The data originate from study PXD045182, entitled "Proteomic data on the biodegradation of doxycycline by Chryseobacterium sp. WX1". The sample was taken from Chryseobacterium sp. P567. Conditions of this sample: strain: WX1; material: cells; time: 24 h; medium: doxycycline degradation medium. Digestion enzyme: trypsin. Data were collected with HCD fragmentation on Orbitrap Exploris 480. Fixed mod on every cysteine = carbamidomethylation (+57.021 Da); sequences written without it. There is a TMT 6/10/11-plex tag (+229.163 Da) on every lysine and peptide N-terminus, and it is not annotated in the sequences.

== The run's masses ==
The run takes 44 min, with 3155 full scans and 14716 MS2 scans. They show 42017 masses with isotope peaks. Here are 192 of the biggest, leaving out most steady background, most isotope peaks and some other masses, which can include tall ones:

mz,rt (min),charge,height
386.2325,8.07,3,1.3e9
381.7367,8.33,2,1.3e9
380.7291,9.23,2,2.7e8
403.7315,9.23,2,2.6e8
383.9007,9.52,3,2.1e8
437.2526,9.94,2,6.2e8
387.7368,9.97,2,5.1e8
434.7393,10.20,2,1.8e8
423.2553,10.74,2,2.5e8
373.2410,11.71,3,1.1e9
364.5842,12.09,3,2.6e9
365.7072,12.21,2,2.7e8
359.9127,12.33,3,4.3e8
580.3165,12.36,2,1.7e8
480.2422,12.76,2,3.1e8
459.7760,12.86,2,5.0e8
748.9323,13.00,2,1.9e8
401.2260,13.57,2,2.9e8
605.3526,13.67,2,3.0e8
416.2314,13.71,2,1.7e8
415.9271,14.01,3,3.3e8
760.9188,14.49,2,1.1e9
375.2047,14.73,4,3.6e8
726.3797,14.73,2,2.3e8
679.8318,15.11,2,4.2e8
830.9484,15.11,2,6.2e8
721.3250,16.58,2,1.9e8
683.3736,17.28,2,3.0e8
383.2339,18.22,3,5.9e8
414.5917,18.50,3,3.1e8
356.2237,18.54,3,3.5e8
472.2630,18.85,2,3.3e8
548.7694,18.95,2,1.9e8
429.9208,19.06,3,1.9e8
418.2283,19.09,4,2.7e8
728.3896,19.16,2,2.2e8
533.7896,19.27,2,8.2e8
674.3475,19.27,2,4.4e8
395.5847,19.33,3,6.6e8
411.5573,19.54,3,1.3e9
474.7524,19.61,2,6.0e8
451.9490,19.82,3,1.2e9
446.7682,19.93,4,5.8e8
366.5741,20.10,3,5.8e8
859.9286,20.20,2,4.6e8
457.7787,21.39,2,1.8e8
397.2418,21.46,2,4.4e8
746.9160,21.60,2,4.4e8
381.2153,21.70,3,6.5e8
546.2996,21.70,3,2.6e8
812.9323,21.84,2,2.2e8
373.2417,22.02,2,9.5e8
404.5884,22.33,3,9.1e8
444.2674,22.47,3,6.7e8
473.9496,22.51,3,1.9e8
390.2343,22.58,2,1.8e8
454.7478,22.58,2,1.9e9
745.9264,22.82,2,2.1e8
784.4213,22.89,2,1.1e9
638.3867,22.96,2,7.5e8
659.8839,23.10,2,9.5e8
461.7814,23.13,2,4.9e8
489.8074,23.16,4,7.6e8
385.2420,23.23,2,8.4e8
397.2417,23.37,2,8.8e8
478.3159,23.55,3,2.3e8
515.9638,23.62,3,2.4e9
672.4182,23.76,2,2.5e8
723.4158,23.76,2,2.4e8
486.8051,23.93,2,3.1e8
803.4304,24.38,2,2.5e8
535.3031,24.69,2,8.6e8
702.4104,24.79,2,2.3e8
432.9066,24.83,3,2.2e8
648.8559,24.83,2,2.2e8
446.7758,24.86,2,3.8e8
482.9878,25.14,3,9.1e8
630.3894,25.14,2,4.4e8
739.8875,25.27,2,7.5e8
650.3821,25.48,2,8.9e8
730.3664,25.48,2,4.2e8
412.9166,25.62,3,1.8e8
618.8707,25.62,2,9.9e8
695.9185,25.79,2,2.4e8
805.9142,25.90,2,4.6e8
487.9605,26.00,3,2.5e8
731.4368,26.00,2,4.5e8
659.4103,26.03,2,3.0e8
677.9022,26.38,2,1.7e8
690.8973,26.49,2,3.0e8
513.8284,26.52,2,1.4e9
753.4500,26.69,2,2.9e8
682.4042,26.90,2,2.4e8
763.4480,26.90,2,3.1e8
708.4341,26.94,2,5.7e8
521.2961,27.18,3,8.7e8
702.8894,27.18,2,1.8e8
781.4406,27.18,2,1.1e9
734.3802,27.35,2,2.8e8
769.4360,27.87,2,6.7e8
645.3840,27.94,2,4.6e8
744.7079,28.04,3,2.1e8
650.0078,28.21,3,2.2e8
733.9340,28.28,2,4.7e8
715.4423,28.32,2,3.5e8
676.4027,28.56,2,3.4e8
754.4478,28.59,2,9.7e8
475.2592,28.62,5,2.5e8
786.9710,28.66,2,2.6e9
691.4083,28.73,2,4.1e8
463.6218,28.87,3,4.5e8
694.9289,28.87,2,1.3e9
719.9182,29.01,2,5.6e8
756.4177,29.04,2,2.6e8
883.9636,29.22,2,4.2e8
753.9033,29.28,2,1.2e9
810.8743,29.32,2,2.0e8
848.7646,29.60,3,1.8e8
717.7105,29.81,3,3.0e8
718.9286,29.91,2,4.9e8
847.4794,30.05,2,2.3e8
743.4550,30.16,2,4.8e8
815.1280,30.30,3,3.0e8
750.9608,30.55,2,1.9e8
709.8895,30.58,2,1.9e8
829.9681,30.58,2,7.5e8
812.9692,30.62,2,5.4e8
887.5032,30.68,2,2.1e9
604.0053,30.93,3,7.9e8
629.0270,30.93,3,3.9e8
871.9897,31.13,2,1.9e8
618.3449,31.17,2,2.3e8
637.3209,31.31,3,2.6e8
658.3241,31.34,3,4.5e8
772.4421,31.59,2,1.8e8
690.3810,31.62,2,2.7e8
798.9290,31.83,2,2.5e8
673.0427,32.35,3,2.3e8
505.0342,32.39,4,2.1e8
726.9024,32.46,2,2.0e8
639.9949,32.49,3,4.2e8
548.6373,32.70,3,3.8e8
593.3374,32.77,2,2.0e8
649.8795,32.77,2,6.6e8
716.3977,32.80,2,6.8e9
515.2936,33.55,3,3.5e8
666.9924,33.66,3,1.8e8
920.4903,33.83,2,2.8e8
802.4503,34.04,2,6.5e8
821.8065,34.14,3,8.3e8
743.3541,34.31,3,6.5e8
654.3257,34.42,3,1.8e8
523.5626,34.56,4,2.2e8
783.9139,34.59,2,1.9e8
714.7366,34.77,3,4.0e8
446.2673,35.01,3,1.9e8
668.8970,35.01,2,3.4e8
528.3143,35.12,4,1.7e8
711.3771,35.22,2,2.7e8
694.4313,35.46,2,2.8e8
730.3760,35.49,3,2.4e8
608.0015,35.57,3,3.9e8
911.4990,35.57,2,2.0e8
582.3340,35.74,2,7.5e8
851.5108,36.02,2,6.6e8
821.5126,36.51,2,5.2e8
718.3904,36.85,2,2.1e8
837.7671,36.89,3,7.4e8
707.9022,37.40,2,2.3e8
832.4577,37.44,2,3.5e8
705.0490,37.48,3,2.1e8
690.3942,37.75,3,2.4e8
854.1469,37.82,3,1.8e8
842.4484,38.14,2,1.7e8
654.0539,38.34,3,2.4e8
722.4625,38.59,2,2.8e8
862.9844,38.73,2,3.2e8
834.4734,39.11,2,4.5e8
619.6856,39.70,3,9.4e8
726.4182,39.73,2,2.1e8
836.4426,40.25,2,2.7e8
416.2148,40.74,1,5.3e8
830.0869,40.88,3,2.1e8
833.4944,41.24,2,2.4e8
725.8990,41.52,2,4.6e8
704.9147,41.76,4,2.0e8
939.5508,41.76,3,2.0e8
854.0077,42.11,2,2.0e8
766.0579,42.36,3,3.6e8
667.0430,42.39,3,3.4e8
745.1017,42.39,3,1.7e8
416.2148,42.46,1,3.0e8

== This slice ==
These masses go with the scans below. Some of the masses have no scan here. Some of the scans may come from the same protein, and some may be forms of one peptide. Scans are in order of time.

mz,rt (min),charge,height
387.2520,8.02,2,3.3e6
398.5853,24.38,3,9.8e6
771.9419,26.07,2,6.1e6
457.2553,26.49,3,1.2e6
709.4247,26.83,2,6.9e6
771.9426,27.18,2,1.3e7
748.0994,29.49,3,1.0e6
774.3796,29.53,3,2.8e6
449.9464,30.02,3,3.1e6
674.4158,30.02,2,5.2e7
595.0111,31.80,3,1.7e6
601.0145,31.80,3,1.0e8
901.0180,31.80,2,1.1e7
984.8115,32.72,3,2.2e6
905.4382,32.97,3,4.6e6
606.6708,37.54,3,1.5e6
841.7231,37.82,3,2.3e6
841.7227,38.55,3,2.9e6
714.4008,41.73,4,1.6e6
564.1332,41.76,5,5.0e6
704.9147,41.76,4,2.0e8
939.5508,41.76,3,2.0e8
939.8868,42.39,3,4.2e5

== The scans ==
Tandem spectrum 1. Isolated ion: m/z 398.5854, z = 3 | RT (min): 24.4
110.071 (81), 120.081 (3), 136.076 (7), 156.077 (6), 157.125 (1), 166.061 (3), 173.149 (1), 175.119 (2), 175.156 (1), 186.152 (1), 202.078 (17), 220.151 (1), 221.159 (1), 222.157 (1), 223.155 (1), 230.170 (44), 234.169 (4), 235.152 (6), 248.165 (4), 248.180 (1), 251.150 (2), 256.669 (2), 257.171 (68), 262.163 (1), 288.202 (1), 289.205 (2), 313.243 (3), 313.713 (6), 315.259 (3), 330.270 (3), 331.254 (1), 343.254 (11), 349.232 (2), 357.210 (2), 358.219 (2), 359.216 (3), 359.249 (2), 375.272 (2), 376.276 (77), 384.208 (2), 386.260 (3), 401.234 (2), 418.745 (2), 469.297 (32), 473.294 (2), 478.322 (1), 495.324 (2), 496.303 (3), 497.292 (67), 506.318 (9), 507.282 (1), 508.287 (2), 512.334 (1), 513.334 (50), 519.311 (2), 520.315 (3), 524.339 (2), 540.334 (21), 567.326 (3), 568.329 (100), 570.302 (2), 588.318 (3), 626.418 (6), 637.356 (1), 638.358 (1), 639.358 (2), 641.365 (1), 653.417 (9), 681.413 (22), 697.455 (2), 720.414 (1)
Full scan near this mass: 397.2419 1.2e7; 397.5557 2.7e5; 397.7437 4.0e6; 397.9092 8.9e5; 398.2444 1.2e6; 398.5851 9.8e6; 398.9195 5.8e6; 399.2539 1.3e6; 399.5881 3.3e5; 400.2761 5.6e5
Match: D(-h2o)GLALHK (high, 85%)
Assigned peaks: 110.07 Imm-H, 223.16 internal-LH-CO, 230.17 tag ion, 251.15 internal-LH, 257.17 y2²⁺, 313.71 y3²⁺, 349.23 y4²⁺, 359.25 y1-NH3, 376.28 y1, 384.21 b2, 469.30 a3, 495.32 y2-H2O, 496.30 y2-NH3, 497.29 b3, 513.33 y2, 540.33 a4, 568.33 b4, 626.42 y3, 653.42 a5, 681.41 b5, 697.46 y4

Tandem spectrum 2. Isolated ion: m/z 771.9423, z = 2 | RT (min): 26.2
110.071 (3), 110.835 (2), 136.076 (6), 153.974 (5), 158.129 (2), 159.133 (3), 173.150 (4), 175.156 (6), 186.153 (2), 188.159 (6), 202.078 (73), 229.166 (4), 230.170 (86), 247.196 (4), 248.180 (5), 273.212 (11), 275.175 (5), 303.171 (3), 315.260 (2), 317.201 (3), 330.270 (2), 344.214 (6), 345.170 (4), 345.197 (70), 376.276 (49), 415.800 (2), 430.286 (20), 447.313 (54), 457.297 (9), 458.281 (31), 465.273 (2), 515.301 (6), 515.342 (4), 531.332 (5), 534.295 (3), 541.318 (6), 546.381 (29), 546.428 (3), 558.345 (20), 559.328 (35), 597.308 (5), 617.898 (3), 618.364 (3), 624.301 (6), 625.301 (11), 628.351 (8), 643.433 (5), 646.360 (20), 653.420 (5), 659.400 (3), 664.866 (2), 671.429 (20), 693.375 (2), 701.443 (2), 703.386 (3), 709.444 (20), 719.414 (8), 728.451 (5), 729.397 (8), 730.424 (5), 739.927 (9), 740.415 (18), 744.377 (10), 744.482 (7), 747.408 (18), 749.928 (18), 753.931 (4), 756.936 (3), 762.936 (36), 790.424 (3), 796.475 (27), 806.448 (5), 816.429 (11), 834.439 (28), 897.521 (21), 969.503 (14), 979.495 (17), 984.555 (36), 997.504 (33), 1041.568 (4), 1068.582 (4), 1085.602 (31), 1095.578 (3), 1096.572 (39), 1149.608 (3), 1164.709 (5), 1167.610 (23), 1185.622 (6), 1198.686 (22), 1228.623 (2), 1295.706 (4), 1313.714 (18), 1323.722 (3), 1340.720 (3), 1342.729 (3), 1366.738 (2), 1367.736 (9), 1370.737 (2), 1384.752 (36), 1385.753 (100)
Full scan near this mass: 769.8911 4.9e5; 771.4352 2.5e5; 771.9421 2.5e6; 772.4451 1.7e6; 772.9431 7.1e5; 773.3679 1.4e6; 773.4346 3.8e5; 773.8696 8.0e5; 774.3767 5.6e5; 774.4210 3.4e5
Match: N(deam)LTSTSYVAK (very high, 99%)
Assigned peaks: 136.08 Imm-Y, 230.17 tag ion, 317.20 a1, 345.20 b1, 376.28 y1, 430.29 a2, 447.31 y2, 458.28 b2, 531.33 a3, 534.30 y8-H2O²⁺, 541.32 b3-H2O, 546.38 y3, 559.33 b3, 618.36 a4, 628.35 b4-H2O, 646.36 b4, 709.44 y4, 719.41 a5, 729.40 b5-H2O, 747.41 b5, 762.94 p-H2O²⁺, 796.48 y5, 806.45 a6, 816.43 b6-H2O, 834.44 b6, 897.52 y6, 969.50 a7, 979.50 b7-H2O, 984.56 y7, 997.50 b7, 1068.58 y8-NH3, 1085.60 y8, 1096.57 b8, 1149.61 b9-H2O, 1167.61 b9, 1198.69 y9

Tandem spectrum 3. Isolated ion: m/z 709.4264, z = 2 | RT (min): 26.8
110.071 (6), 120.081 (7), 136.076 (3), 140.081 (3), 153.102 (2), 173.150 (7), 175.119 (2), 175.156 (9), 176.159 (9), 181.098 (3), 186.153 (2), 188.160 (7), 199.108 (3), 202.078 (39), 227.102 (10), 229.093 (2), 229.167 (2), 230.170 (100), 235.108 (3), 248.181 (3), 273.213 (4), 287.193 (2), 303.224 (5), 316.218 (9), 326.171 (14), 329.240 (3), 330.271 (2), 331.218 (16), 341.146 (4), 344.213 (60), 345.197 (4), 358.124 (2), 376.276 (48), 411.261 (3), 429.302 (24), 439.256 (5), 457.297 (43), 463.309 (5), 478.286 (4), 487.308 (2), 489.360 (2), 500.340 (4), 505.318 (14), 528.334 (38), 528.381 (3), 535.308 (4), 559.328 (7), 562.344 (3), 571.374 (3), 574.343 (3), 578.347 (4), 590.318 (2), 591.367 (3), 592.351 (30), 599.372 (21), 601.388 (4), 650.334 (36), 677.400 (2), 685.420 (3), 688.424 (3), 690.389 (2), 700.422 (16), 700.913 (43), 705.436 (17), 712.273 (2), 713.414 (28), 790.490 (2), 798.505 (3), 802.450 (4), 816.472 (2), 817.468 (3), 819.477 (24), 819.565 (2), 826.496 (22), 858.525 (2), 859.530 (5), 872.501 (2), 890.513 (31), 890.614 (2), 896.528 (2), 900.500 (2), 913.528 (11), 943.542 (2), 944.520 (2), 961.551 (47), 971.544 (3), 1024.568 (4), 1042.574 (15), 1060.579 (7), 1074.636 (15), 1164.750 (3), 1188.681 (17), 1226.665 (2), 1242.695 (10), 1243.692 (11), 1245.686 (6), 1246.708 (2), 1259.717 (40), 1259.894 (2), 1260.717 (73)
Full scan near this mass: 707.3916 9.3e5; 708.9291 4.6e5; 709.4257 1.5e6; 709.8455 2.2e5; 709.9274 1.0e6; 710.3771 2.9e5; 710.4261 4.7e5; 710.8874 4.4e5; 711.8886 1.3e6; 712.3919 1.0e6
Match: NIAANLSEK (very high, 99%)
Assigned peaks: 230.17 tag ion, 316.22 a1, 344.21 b1, 376.28 y1, 429.30 a2, 457.30 b2, 487.31 y2-H2O, 500.34 a3, 505.32 y2, 528.33 b3, 571.37 a4, 574.34 y3-H2O, 592.35 y3, 599.37 b4, 685.42 a5, 700.42 p-H2O²⁺, 700.91 p-NH3²⁺, 705.44 y4, 713.41 b5, 798.51 a6, 802.45 y5-NH3, 819.48 y5, 826.50 b6, 872.50 y6-H2O, 890.51 y6, 913.53 b7, 943.54 y7-H2O, 944.52 y7-NH3, 961.55 y7, 1024.57 b8-H2O, 1042.57 b8, 1074.64 y8

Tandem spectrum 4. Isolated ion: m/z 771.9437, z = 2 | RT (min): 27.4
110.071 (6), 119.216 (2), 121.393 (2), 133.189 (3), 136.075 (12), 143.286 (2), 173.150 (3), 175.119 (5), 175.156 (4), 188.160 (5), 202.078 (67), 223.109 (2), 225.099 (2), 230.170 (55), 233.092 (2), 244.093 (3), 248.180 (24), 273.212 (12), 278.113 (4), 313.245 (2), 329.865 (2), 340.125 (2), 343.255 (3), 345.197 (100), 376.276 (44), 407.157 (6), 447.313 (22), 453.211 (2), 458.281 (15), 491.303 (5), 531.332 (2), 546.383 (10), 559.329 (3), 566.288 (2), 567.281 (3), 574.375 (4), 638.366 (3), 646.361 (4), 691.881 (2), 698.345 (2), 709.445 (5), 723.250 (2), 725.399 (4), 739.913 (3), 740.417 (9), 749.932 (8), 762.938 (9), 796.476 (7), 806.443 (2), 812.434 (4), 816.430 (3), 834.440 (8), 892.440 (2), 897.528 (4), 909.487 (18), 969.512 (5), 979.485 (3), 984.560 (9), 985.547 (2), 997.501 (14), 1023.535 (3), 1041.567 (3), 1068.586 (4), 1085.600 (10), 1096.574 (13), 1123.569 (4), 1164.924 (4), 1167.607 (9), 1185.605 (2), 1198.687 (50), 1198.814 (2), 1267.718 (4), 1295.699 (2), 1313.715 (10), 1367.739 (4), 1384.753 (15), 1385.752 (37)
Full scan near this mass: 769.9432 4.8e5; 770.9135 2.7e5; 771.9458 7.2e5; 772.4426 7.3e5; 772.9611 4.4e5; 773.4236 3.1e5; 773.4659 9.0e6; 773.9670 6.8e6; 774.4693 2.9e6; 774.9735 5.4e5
Same precursor as scan 2. Recurring here: scan 2's y2, y3, y4, y5, y6, y7, y8 and y9.
Match: N(deam)LTSTSYVAK (very high, 99%)
Assigned peaks: 136.08 Imm-Y, 230.17 tag ion, 345.20 b1, 376.28 y1, 447.31 y2, 458.28 b2, 531.33 a3, 546.38 y3, 559.33 b3, 646.36 b4, 709.45 y4, 762.94 p-H2O²⁺, 796.48 y5, 806.44 a6, 816.43 b6-H2O, 834.44 b6, 897.53 y6, 969.51 a7, 979.49 b7-H2O, 984.56 y7, 997.50 b7, 1068.59 y8-NH3, 1085.60 y8, 1096.57 b8, 1167.61 b9, 1198.69 y9

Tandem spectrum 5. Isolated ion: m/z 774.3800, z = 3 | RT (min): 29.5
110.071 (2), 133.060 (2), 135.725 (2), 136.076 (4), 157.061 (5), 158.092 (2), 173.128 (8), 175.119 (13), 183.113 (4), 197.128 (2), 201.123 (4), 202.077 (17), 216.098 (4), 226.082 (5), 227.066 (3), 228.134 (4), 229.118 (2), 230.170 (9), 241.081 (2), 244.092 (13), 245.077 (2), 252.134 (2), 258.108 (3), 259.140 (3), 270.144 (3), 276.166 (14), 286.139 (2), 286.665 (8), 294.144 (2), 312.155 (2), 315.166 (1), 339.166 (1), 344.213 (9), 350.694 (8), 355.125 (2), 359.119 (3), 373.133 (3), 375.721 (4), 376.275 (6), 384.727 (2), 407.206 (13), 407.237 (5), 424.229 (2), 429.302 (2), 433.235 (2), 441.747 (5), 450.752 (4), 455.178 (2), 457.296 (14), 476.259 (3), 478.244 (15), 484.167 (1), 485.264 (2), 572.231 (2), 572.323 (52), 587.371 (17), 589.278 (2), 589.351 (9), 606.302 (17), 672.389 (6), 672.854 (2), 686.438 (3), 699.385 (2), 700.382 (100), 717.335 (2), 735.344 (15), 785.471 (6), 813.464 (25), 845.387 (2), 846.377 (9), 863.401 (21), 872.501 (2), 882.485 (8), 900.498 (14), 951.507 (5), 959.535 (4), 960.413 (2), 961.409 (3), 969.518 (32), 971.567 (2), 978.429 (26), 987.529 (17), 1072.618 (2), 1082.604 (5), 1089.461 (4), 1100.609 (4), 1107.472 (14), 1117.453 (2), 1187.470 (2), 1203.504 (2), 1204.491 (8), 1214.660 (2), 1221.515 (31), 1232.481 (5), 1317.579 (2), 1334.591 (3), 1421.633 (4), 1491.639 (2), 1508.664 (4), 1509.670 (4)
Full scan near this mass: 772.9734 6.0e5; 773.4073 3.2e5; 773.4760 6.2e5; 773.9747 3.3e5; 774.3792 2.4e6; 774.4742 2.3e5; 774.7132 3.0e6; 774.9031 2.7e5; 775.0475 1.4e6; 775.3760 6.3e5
Match: NLDQISSINEDQEQAMTR (very high, 99%)
Assigned peaks: 158.09 y1-NH3, 173.13 internal-IS-CO, 175.12 y1, 183.11 internal-IS-H2O, 201.12 internal-IS, 216.10 internal-DQ-CO, 227.07 internal-ED-H2O, 228.13 internal-IN, 229.12 internal-LD, 230.17 tag ion, 244.09 internal-DQ, 245.08 internal-ED, 258.11 internal-QE, 259.14 y2-NH3, 276.17 y2, 315.17 internal-SIN, 344.21 b1, 355.13 internal-EDQ-H2O, 359.12 internal-NED, 373.13 internal-EDQ, 407.21 y3, 429.30 a2, 457.30 b2, 478.24 y4, 572.32 b3, 589.28 y5-NH3, 606.30 y5, 672.39 a4, 700.38 b4, 717.34 y6-H2O, 735.34 y6, 785.47 a5, 813.46 b5, 845.39 y7-H2O, 846.38 y7-NH3, 863.40 y7, 872.50 a6, 882.49 b6-H2O, 900.50 b6, 959.54 a7, 960.41 y8-H2O, 961.41 y8-NH3, 969.52 b7-H2O, 978.43 y8, 987.53 b7, 1072.62 a8, 1082.60 b8-H2O, 1089.46 y9-H2O, 1100.61 b8, 1107.47 y9, 1203.50 y10-H2O, 1204.49 y10-NH3, 1214.66 b9, 1221.52 y10, 1317.58 y11-NH3, 1334.59 y11, 1421.63 y12, 1491.64 y13-NH3, 1508.66 y13, 1509.67 y13 iso1

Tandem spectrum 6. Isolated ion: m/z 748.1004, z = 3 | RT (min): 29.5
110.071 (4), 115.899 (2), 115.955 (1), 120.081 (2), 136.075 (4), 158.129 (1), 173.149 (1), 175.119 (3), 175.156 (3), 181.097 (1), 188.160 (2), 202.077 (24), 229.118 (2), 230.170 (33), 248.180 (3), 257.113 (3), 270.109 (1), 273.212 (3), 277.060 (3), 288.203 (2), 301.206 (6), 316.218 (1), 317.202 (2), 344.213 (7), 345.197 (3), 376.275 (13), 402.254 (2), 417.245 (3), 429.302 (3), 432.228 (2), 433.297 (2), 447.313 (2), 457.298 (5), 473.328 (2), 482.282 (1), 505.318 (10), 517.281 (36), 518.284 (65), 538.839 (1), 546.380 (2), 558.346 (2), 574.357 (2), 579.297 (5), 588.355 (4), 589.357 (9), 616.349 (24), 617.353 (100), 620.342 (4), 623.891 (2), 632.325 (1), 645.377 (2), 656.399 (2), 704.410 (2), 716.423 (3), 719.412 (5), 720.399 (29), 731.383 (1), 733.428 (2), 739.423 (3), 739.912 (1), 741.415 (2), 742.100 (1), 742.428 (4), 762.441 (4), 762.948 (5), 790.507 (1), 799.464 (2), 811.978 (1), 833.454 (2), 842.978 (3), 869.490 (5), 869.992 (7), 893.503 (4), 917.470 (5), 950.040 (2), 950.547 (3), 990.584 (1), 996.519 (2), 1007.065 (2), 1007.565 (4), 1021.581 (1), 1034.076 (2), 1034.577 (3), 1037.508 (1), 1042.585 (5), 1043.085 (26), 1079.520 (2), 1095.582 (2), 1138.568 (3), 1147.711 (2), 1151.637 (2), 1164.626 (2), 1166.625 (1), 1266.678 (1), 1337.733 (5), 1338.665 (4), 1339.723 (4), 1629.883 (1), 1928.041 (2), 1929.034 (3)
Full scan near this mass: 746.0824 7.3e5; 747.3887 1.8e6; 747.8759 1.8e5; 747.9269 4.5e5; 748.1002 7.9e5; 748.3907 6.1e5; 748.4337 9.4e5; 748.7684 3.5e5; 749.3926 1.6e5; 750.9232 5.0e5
Match: NLTSTSYVAKVDEK (very high, 99%)
Assigned peaks: 136.08 Imm-Y, 230.17 tag ion, 316.22 a1, 344.21 b1, 376.28 y1, 429.30 a2, 457.30 b2, 505.32 y2, 538.84 y5²⁺, 558.35 b3, 574.36 y6²⁺, 620.34 y3, 623.89 y7²⁺, 645.38 b4, 719.41 y4, 742.10 p-H2O³⁺, 742.43 p-NH3³⁺, 762.44 b10²⁺, 762.95 b10²⁺ iso1, 799.46 y10²⁺, 811.98 b11²⁺, 833.45 b6, 842.98 y11²⁺, 869.49 b12²⁺, 869.99 b12²⁺ iso1, 893.50 y12²⁺, 950.04 y13²⁺, 950.55 y13²⁺ iso1, 996.52 b7, 1095.58 b8, 1147.71 y6, 1166.63 b9

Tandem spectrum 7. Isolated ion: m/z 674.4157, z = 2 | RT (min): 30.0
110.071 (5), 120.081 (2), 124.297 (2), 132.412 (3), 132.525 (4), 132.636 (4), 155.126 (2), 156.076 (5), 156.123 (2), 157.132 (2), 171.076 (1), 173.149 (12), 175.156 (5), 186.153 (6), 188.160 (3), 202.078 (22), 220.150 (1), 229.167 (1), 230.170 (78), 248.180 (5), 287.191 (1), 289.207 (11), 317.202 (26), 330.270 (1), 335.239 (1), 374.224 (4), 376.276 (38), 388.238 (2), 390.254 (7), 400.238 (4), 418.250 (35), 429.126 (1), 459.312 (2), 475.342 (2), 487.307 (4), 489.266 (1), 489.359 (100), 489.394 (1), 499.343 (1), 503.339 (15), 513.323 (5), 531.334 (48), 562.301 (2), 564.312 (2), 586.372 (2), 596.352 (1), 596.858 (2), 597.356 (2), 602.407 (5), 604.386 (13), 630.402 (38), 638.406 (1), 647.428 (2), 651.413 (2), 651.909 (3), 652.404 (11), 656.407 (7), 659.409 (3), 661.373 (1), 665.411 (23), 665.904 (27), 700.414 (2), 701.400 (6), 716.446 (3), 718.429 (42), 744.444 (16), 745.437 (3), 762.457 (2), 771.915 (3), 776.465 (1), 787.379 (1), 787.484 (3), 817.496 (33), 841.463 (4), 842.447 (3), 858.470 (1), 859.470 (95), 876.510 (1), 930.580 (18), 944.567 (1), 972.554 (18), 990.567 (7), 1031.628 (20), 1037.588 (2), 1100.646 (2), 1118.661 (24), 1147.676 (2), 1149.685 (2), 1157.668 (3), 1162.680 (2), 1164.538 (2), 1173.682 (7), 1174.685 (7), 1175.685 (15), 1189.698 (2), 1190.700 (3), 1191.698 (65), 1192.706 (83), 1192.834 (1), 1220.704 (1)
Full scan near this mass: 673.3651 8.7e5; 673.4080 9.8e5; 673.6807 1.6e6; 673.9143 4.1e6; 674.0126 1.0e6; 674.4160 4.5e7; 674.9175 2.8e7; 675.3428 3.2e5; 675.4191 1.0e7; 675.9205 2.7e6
Match: STLVNDLK (very high, 99%)
Assigned peaks: 230.17 tag ion, 289.21 a1, 317.20 b1, 376.28 y1, 390.25 a2, 400.24 b2-H2O, 418.25 b2, 489.36 y2, 503.34 a3, 513.32 b3-H2O, 531.33 b3, 586.37 y3-H2O, 602.41 a4, 604.39 y3, 630.40 b4, 665.41 p-H2O²⁺, 665.90 p-NH3²⁺, 700.41 y4-H2O, 701.40 y4-NH3, 716.45 a5, 718.43 y4, 744.44 b5, 817.50 y5, 841.46 b6-H2O, 842.45 b6-NH3, 859.47 b6, 930.58 y6, 972.55 b7, 1031.63 y7

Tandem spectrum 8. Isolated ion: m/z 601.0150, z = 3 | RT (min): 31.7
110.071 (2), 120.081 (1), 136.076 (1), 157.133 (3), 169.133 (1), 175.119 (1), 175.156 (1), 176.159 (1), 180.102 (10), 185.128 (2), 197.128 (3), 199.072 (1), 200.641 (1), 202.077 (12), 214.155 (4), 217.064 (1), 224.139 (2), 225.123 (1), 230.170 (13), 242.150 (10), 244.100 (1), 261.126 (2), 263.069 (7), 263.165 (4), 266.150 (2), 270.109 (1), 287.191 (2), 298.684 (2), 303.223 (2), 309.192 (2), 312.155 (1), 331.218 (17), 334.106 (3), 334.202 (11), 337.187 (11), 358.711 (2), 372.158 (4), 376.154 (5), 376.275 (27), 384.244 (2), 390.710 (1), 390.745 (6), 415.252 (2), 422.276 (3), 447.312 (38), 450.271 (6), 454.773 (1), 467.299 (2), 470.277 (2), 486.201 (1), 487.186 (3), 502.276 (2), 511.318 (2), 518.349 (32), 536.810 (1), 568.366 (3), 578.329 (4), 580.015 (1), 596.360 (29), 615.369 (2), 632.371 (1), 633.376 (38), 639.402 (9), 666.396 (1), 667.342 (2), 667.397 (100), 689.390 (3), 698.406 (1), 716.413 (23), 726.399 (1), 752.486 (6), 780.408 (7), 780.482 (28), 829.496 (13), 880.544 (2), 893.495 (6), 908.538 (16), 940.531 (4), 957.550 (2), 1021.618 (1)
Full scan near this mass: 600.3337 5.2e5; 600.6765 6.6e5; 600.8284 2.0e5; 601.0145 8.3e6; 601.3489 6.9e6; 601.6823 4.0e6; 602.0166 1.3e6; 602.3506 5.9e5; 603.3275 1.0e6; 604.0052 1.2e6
Match: TPPAAIQLM(ox)DAAK (very high, 99%)
Assigned peaks: 157.13 internal-AI-CO, 185.13 internal-AI, 214.16 internal-IQ-CO, 230.17 tag ion, 242.15 internal-IQ, 261.13 internal-LM(ox), 263.07 internal-M(ox)D, 266.15 internal-PPA, 303.22 a1, 331.22 b1, 334.11 internal-M(ox)DA, 337.19 internal-PPAA, 358.71 y5-CH4SO²⁺, 376.15 internal-LM(ox)D, 376.28 y1, 390.71 y5²⁺, 447.31 y2, 450.27 internal-PPAAI, 502.28 y7-H2O²⁺, 518.35 y3, 568.37 a4, 578.33 internal-PPAAIQ, 596.36 b4, 615.37 y4-H2O, 633.38 y4, 639.40 a5, 667.40 b5, 716.41 y5-CH4SO, 752.49 a6, 780.41 y5, 780.48 b6, 829.50 y6-CH4SO, 880.54 a7, 893.50 y6, 908.54 b7, 957.55 y7-CH4SO, 1021.62 b8

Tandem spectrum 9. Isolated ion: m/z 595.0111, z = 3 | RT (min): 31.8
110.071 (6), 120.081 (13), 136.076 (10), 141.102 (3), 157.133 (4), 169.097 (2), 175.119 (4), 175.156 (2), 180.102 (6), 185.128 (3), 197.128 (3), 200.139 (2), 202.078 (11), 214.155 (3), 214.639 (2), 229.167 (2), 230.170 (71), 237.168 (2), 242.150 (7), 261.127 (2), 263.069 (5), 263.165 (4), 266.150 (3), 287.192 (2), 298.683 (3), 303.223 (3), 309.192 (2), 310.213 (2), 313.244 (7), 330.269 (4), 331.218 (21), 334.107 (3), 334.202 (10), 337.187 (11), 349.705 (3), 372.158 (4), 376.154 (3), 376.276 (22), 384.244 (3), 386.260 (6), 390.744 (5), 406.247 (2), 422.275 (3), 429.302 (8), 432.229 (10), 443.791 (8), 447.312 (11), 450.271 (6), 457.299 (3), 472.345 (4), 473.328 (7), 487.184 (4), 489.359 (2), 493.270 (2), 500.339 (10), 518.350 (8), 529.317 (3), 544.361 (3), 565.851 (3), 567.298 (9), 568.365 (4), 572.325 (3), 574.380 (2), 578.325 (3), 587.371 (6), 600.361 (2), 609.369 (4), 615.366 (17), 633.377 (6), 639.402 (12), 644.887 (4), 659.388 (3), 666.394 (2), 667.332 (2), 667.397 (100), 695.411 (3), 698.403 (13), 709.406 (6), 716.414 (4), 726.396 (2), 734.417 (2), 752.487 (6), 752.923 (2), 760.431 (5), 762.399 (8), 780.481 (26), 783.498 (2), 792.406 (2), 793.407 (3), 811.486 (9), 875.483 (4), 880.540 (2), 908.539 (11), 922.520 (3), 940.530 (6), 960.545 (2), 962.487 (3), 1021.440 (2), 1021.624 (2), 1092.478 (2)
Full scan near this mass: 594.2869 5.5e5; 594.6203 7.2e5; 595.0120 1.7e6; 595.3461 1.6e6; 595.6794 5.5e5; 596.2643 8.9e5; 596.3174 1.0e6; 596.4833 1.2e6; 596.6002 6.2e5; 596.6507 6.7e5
Compared with scan 8, this peptide measures about 18.01 Da lighter. Shared peaks include scan 8's b1, b5, b6, b7, b8, y1, y2 and y3. Moved by the same mass: scan 8's y4 to 615.37, y5 to 762.40, y6 to 875.48.
Match: TPPAAIQLM(ox)D(-h2o)AAK (high, 90%)
Assigned peaks: 230.17 tag ion, 266.15 internal-PPA, 303.22 a1, 331.22 b1, 337.19 internal-PPAA, 376.28 y1, 429.30 y2-H2O, 447.31 y2, 450.27 internal-PPAAI, 493.27 y7-H2O²⁺, 500.34 y3-H2O, 518.35 y3, 578.33 internal-PPAAIQ, 615.37 y4, 639.40 a5, 667.40 b5, 698.40 y5-CH4SO, 752.49 a6, 762.40 y5, 780.48 b6, 811.49 y6-CH4SO, 875.48 y6, 880.54 a7, 908.54 b7, 1021.62 b8

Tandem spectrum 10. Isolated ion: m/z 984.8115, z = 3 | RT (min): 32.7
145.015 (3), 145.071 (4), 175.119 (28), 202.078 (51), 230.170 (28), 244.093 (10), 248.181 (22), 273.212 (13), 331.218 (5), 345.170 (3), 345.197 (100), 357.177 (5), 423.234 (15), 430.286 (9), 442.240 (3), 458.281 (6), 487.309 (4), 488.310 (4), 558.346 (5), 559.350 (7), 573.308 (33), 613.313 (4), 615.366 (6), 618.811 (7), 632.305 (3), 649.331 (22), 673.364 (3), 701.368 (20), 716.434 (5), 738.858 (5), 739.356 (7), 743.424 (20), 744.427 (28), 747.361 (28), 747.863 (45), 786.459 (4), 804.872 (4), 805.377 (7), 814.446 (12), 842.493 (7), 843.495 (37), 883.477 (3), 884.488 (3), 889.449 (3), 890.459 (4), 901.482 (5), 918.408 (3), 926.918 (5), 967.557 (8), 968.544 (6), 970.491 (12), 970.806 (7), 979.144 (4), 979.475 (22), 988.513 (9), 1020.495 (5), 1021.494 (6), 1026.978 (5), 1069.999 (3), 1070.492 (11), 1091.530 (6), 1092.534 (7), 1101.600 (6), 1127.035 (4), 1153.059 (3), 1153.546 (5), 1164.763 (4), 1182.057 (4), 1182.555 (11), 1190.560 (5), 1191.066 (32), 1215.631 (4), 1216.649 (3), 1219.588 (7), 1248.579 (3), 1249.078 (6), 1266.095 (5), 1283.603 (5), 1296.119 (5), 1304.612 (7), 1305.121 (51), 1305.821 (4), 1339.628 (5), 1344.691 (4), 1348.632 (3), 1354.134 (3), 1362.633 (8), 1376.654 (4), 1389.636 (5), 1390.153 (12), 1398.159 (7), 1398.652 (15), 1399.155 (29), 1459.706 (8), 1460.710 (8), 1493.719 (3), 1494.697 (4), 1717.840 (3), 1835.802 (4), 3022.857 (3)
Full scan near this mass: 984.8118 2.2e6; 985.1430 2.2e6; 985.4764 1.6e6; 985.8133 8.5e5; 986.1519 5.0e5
Match: N(deam)LDQISSINEDQEQAMTRPETFR (very high, 99%)
Assigned peaks: 175.12 y1, 230.17 tag ion, 345.20 b1, 357.18 internal-LDQ, 423.23 y3, 430.29 a2, 458.28 b2, 573.31 b3, 618.81 y10²⁺, 632.31 y5-NH3, 649.33 y5, 701.37 b4, 738.86 y12-NH3²⁺, 739.36 y12-NH3²⁺ iso1, 747.36 y12²⁺, 747.86 y12²⁺ iso1, 786.46 a5, 804.87 y13²⁺, 805.38 y13²⁺ iso1, 814.45 b5, 883.48 b6-H2O, 884.49 b6-H2O iso1, 889.45 y7-NH3, 901.48 b6, 970.49 b7-H2O, 979.14 p-NH3³⁺, 988.51 b7, 1020.50 y8-NH3, 1021.49 y8-NH3 iso1, 1070.00 y18²⁺, 1091.53 y9-NH3, 1092.53 y9-NH3 iso1, 1101.60 b8, 1182.06 y20-NH3²⁺, 1182.56 y20-NH3²⁺ iso1, 1190.56 y20²⁺, 1215.63 b9, 1219.59 y10-NH3, 1296.12 y22-NH3²⁺, 1304.61 y22²⁺, 1344.69 b10, 1348.63 y11-NH3, 1459.71 b11, 1460.71 b11 iso1, 1493.72 y12

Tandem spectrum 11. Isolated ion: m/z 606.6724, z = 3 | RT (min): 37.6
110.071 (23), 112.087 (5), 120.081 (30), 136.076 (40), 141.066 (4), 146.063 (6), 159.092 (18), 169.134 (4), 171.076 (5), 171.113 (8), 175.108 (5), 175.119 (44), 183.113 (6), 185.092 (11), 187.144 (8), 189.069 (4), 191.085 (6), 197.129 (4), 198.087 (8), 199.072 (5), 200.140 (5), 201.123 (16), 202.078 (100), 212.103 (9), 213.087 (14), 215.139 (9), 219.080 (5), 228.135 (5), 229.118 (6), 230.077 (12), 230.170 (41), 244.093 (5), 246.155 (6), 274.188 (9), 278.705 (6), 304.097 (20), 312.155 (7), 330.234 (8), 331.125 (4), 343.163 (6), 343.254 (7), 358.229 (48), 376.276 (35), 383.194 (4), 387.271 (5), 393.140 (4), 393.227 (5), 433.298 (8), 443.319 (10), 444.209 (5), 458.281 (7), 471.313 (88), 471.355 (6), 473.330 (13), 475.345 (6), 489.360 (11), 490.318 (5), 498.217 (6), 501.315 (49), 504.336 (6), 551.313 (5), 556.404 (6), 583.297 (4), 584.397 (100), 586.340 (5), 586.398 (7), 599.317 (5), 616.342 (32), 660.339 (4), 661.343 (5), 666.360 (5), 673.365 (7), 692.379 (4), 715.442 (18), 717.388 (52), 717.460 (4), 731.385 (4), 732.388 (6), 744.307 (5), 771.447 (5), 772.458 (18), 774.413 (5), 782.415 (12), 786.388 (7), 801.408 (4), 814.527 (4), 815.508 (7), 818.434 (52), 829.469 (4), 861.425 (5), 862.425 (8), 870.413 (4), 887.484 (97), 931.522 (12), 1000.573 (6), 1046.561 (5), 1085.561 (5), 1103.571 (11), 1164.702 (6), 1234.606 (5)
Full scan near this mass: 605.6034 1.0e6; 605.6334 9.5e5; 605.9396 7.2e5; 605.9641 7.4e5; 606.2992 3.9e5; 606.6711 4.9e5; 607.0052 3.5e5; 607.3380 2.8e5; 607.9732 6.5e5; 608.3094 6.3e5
Match: QLIMGDLTTDNLVR (very high, 99%)
Assigned peaks: 112.09 Imm-R-NH3, 175.12 y1, 187.14 internal-LT-CO, 189.07 internal-MG, 197.13 internal-LT-H2O, 200.14 internal-NL-CO, 201.12 internal-DL-CO, 215.14 internal-LT, 228.14 internal-NL, 229.12 internal-DL, 230.08 internal-DN, 230.17 tag ion, 274.19 y2, 304.10 internal-MGD, 330.23 a1, 331.13 internal-TDN, 343.16 internal-DNL, 358.23 b1, 387.27 y3, 443.32 a2, 444.21 internal-TDNL, 471.31 b2, 501.32 y4, 556.40 a3, 584.40 b3, 599.32 y5-NH3, 616.34 y5, 715.44 b4, 717.39 y6, 772.46 b5, 801.41 y7-NH3, 818.43 y7, 887.48 b6, 931.52 y8, 1000.57 b7, 1085.56 y10-H2O, 1103.57 y10, 1234.61 y11

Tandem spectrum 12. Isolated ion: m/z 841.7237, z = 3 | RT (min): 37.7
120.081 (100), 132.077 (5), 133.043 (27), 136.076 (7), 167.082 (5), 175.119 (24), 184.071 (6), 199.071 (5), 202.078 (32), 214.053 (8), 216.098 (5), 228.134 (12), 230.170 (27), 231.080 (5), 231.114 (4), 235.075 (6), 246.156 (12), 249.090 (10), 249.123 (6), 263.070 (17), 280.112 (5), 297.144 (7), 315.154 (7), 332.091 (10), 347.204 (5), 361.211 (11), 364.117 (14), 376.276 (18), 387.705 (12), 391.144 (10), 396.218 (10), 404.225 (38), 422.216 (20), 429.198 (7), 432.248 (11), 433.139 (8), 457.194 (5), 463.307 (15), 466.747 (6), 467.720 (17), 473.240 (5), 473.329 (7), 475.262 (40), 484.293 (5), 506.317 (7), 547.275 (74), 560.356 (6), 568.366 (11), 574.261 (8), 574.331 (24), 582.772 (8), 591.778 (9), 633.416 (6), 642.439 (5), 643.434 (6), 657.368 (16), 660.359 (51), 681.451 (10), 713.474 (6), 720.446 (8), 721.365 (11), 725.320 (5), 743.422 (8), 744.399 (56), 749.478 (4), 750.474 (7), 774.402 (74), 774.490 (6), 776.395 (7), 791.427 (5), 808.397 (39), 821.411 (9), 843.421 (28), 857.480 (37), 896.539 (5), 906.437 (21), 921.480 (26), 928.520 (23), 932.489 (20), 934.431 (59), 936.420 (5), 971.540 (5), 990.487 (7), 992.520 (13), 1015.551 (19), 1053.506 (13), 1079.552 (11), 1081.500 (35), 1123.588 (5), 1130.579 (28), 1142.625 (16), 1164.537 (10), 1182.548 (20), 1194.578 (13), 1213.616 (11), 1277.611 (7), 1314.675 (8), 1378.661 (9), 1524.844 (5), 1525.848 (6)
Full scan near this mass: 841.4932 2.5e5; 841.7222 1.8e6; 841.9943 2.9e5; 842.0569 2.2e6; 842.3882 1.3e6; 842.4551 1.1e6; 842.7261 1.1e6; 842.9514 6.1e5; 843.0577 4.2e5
Match: MADLNCFTM(ox)DSALSM(ox)VAGTAR (very high, 99%)
Assigned peaks: 120.08 Imm-F, 133.04 Imm-C(cam), 175.12 y1, 228.13 internal-LN, 230.17 tag ion, 231.08 internal-TM(ox)-H2O, 231.11 internal-FT-H2O, 235.08 internal-SM(ox), 246.16 y2, 249.09 internal-TM(ox), 249.12 internal-FT, 263.07 internal-M(ox)D, 347.20 y3, 361.21 b1, 364.12 internal-TM(ox)D, 404.23 y4, 432.25 b2, 475.26 y5, 547.28 b3, 574.33 y6, 657.37 y7-CH4SO, 660.36 b4, 721.37 y7, 744.40 y8-CH4SO, 774.40 b5, 808.40 y8, 857.48 y9-CH4SO, 906.44 a6, 921.48 y9, 928.52 y10-CH4SO, 934.43 b6, 992.52 y10, 1015.55 y11-CH4SO, 1053.51 a7, 1079.55 y11, 1081.50 b7, 1130.58 y12-CH4SO, 1164.54 b8-H2O, 1182.55 b8, 1194.58 y12, 1277.61 y13-CH4SO, 1378.66 y14-CH4SO

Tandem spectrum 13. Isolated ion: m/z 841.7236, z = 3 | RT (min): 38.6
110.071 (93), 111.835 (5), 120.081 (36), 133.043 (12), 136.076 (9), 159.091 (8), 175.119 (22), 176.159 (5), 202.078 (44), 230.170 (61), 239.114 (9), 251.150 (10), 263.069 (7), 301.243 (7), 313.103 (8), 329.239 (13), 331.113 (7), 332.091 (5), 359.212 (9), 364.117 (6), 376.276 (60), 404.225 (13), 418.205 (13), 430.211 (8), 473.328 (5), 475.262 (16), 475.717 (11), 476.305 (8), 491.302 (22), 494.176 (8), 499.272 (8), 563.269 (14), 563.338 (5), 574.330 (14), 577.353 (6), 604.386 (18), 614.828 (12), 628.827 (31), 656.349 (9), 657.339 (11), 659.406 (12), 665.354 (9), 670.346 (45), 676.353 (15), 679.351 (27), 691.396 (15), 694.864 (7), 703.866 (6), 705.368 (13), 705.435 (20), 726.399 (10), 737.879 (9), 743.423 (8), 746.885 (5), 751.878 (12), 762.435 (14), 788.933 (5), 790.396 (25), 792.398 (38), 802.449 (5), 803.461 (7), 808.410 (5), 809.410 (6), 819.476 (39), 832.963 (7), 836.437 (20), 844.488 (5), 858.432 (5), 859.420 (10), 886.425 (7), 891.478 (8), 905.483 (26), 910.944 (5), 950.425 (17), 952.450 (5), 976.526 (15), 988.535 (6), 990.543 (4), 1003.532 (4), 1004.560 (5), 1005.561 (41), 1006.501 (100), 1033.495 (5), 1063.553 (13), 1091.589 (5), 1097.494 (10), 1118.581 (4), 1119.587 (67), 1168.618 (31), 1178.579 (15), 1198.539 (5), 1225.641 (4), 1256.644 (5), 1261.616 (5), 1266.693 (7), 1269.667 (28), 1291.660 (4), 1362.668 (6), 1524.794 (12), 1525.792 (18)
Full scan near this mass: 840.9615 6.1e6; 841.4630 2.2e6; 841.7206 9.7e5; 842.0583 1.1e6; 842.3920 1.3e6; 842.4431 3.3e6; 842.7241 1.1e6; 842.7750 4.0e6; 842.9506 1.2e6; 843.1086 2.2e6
The same precursor as scan 12. A modification may sit on another residue here, which would move the fragments between the two sites. Recurring here: scan 12's y1, y4, y5 and y6.
Match: M(ox)ADLNCFTM(ox)DSALSMVAGTAR (very high, 99%)
Assigned peaks: 120.08 Imm-F, 133.04 Imm-C(cam), 175.12 y1, 230.17 tag ion, 404.23 y4, 475.26 y5, 499.27 b3-CH4SO, 563.27 b3, 574.33 y6, 676.35 b4, 705.37 y7, 726.40 b5-CH4SO, 790.40 b5, 792.40 y8, 886.43 b6-CH4SO, 905.48 y9, 950.43 b6, 976.53 y10, 1033.50 b7-CH4SO, 1063.55 y11, 1097.49 b7, 1178.58 y12, 1198.54 b8, 1261.62 y13-CH4SO, 1362.67 y14-CH4SO

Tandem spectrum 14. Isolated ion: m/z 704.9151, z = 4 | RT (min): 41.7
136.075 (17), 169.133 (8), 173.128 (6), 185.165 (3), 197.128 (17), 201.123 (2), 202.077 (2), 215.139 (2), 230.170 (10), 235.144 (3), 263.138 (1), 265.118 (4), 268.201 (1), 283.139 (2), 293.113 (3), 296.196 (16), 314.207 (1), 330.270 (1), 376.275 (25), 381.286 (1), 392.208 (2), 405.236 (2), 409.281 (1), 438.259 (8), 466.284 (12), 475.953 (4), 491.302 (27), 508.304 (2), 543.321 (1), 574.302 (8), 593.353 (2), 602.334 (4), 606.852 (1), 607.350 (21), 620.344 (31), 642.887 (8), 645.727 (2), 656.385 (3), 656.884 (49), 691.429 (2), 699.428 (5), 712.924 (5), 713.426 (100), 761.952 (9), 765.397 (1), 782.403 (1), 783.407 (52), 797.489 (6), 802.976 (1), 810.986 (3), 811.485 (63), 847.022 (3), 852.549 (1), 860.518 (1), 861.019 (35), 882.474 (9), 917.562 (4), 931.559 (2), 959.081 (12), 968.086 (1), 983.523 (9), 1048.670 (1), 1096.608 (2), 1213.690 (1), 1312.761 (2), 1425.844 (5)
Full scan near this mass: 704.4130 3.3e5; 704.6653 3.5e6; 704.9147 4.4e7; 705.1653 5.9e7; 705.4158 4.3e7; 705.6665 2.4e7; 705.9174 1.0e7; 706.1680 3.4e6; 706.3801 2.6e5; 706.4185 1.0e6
Match: TQDKPGQVLPVVITVYEDK (very high, 99%)
Assigned peaks: 136.08 Imm-Y, 169.13 internal-PV-CO, 173.13 internal-TV-CO, 197.13 internal-PV, 201.12 internal-TV, 215.14 internal-IT, 230.17 tag ion, 235.14 internal-VY-CO, 263.14 internal-VY, 265.12 internal-YE-CO, 283.14 internal-PGQ, 293.11 internal-YE, 296.20 internal-PVV, 314.21 internal-VIT, 376.28 y1, 392.21 y4²⁺, 409.28 internal-VLPV, 466.28 b4²⁺, 491.30 y2, 543.32 b6²⁺, 574.30 b3, 602.33 y3-H2O, 607.35 b7²⁺, 620.34 y3, 656.88 b8²⁺, 713.43 b9²⁺, 761.95 b10²⁺, 765.40 y4-H2O, 783.41 y4, 802.98 b11-NH3²⁺, 811.49 b11²⁺, 861.02 b12²⁺, 882.47 y5, 917.56 b13²⁺, 931.56 b4, 959.08 b14-H2O²⁺, 968.09 b14²⁺, 983.52 y6, 1096.61 y7, 1213.69 b7, 1312.76 b8, 1425.84 b9

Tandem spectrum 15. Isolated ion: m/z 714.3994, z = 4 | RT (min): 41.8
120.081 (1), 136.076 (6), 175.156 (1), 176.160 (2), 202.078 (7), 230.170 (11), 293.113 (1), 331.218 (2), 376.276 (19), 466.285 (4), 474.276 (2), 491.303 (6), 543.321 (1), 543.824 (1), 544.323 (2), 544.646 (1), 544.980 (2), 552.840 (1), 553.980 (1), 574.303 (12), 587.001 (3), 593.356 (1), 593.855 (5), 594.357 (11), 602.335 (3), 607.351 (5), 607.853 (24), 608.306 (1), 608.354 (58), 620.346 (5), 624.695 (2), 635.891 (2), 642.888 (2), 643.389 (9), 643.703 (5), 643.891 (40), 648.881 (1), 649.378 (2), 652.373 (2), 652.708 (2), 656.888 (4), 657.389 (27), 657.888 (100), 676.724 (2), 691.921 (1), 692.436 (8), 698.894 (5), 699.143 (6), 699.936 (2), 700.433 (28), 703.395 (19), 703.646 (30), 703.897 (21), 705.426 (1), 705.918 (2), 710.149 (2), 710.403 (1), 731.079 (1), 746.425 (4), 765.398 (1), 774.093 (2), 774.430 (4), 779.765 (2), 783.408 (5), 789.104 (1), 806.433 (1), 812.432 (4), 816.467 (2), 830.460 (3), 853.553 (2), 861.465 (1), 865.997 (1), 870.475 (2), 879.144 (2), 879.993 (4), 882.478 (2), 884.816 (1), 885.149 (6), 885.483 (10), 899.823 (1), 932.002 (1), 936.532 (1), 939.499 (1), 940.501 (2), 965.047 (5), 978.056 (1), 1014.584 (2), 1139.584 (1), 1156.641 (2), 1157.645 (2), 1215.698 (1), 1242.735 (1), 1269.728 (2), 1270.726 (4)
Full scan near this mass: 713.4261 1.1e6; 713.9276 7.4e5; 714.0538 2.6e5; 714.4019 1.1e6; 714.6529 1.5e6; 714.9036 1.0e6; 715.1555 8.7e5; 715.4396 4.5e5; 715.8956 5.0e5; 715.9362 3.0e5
Match: none found

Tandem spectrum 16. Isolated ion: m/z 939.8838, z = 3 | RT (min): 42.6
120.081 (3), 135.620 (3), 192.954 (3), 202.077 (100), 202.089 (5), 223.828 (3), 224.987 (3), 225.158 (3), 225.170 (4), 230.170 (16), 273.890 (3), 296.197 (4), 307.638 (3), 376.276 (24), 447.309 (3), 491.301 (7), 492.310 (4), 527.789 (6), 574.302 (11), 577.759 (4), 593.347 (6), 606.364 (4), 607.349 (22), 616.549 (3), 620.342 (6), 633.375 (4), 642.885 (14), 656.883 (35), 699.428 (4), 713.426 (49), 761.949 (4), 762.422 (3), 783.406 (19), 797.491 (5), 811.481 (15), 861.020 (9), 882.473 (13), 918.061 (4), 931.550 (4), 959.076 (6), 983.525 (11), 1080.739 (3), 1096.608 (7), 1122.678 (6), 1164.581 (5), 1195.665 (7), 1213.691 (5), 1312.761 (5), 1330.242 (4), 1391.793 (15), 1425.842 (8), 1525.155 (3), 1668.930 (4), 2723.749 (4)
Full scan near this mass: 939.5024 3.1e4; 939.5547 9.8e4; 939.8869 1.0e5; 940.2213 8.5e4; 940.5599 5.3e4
Match: TQDKPGQVLPVVITVYEDK picked at isotope +1 (very high, 99%)
Assigned peaks: 230.17 tag ion, 296.20 internal-PVV, 376.28 y1, 491.30 y2, 574.30 b3, 607.35 b7²⁺, 620.34 y3, 656.88 b8²⁺, 713.43 b9²⁺, 761.95 b10²⁺, 783.41 y4, 811.48 b11²⁺, 861.02 b12²⁺, 882.47 y5, 931.55 b4, 959.08 b14-H2O²⁺, 983.53 y6, 1096.61 y7, 1195.67 y8, 1213.69 b7, 1312.76 b8, 1391.79 y10, 1425.84 b9

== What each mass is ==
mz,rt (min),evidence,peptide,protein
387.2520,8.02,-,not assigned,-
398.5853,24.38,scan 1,D(-h2o)GLALHK,Hemin-degrading factor (A0A411DLP5)
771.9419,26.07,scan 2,N(deam)LTSTSYVAK,rpmI
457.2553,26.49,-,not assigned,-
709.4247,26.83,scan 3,NIAANLSEK,PepSY domain-containing protein (A0A411DKF1)
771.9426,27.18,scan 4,N(deam)LTSTSYVAK,rpmI
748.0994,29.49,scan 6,NLTSTSYVAKVDEK,rpmI
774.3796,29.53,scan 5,NLDQISSINEDQEQAMTR,RagB/SusD family nutrient uptake outer membrane protein (A0A411DJG9)
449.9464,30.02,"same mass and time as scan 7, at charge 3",STLVNDLK,Hemin-degrading factor (A0A411DLP5)
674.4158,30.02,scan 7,STLVNDLK,Hemin-degrading factor (A0A411DLP5)
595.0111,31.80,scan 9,TPPAAIQLM(ox)D(-h2o)AAK,rplK
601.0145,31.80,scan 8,TPPAAIQLM(ox)DAAK,rplK
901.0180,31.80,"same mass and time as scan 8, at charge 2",TPPAAIQLM(ox)DAAK,rplK
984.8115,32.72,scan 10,N(deam)LDQISSINEDQEQAMTRPETFR,RagB/SusD family nutrient uptake outer membrane protein (A0A411DJG9)
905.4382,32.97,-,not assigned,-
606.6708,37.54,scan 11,QLIMGDLTTDNLVR,RagB/SusD family nutrient uptake outer membrane protein (A0A411DJG9)
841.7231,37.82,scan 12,MADLNCFTM(ox)DSALSM(ox)VAGTAR,rplK
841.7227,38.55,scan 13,M(ox)ADLNCFTM(ox)DSALSMVAGTAR,rplK
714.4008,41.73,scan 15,not assigned,-
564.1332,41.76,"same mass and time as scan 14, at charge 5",TQDKPGQVLPVVITVYEDK,rplK
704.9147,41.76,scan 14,TQDKPGQVLPVVITVYEDK,rplK
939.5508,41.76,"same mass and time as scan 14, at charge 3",TQDKPGQVLPVVITVYEDK,rplK
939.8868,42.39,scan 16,TQDKPGQVLPVVITVYEDK picked at isotope +1,rplK

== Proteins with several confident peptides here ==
- Scans 1 and 7: 2 peptides of Hemin-degrading factor (EU348_08910, A0A411DLP5, Chryseobacterium indologenes). These scans cover residues 2-9 and 131-137 of its 342 residues.
- Scans 2, 4 and 6: 2 peptides of Large ribosomal subunit protein bL35 (rpmI, A0A411DN25, Chryseobacterium indologenes). These scans cover residues 43-56 of its 65 residues.
- Scans 5, 10 and 11: 3 peptides of RagB/SusD family nutrient uptake outer membrane protein (EU348_04205, A0A411DJG9, Chryseobacterium indologenes). These scans cover residues 25-47 and 70-83 of its 486 residues.
- Scans 8, 9, 12, 13, 14 and 16: 3 peptides of Large ribosomal subunit protein uL11 (rplK, A0A411DI42, Chryseobacterium indologenes). These scans cover residues 46-64, 72-84 and 113-133 of its 147 residues.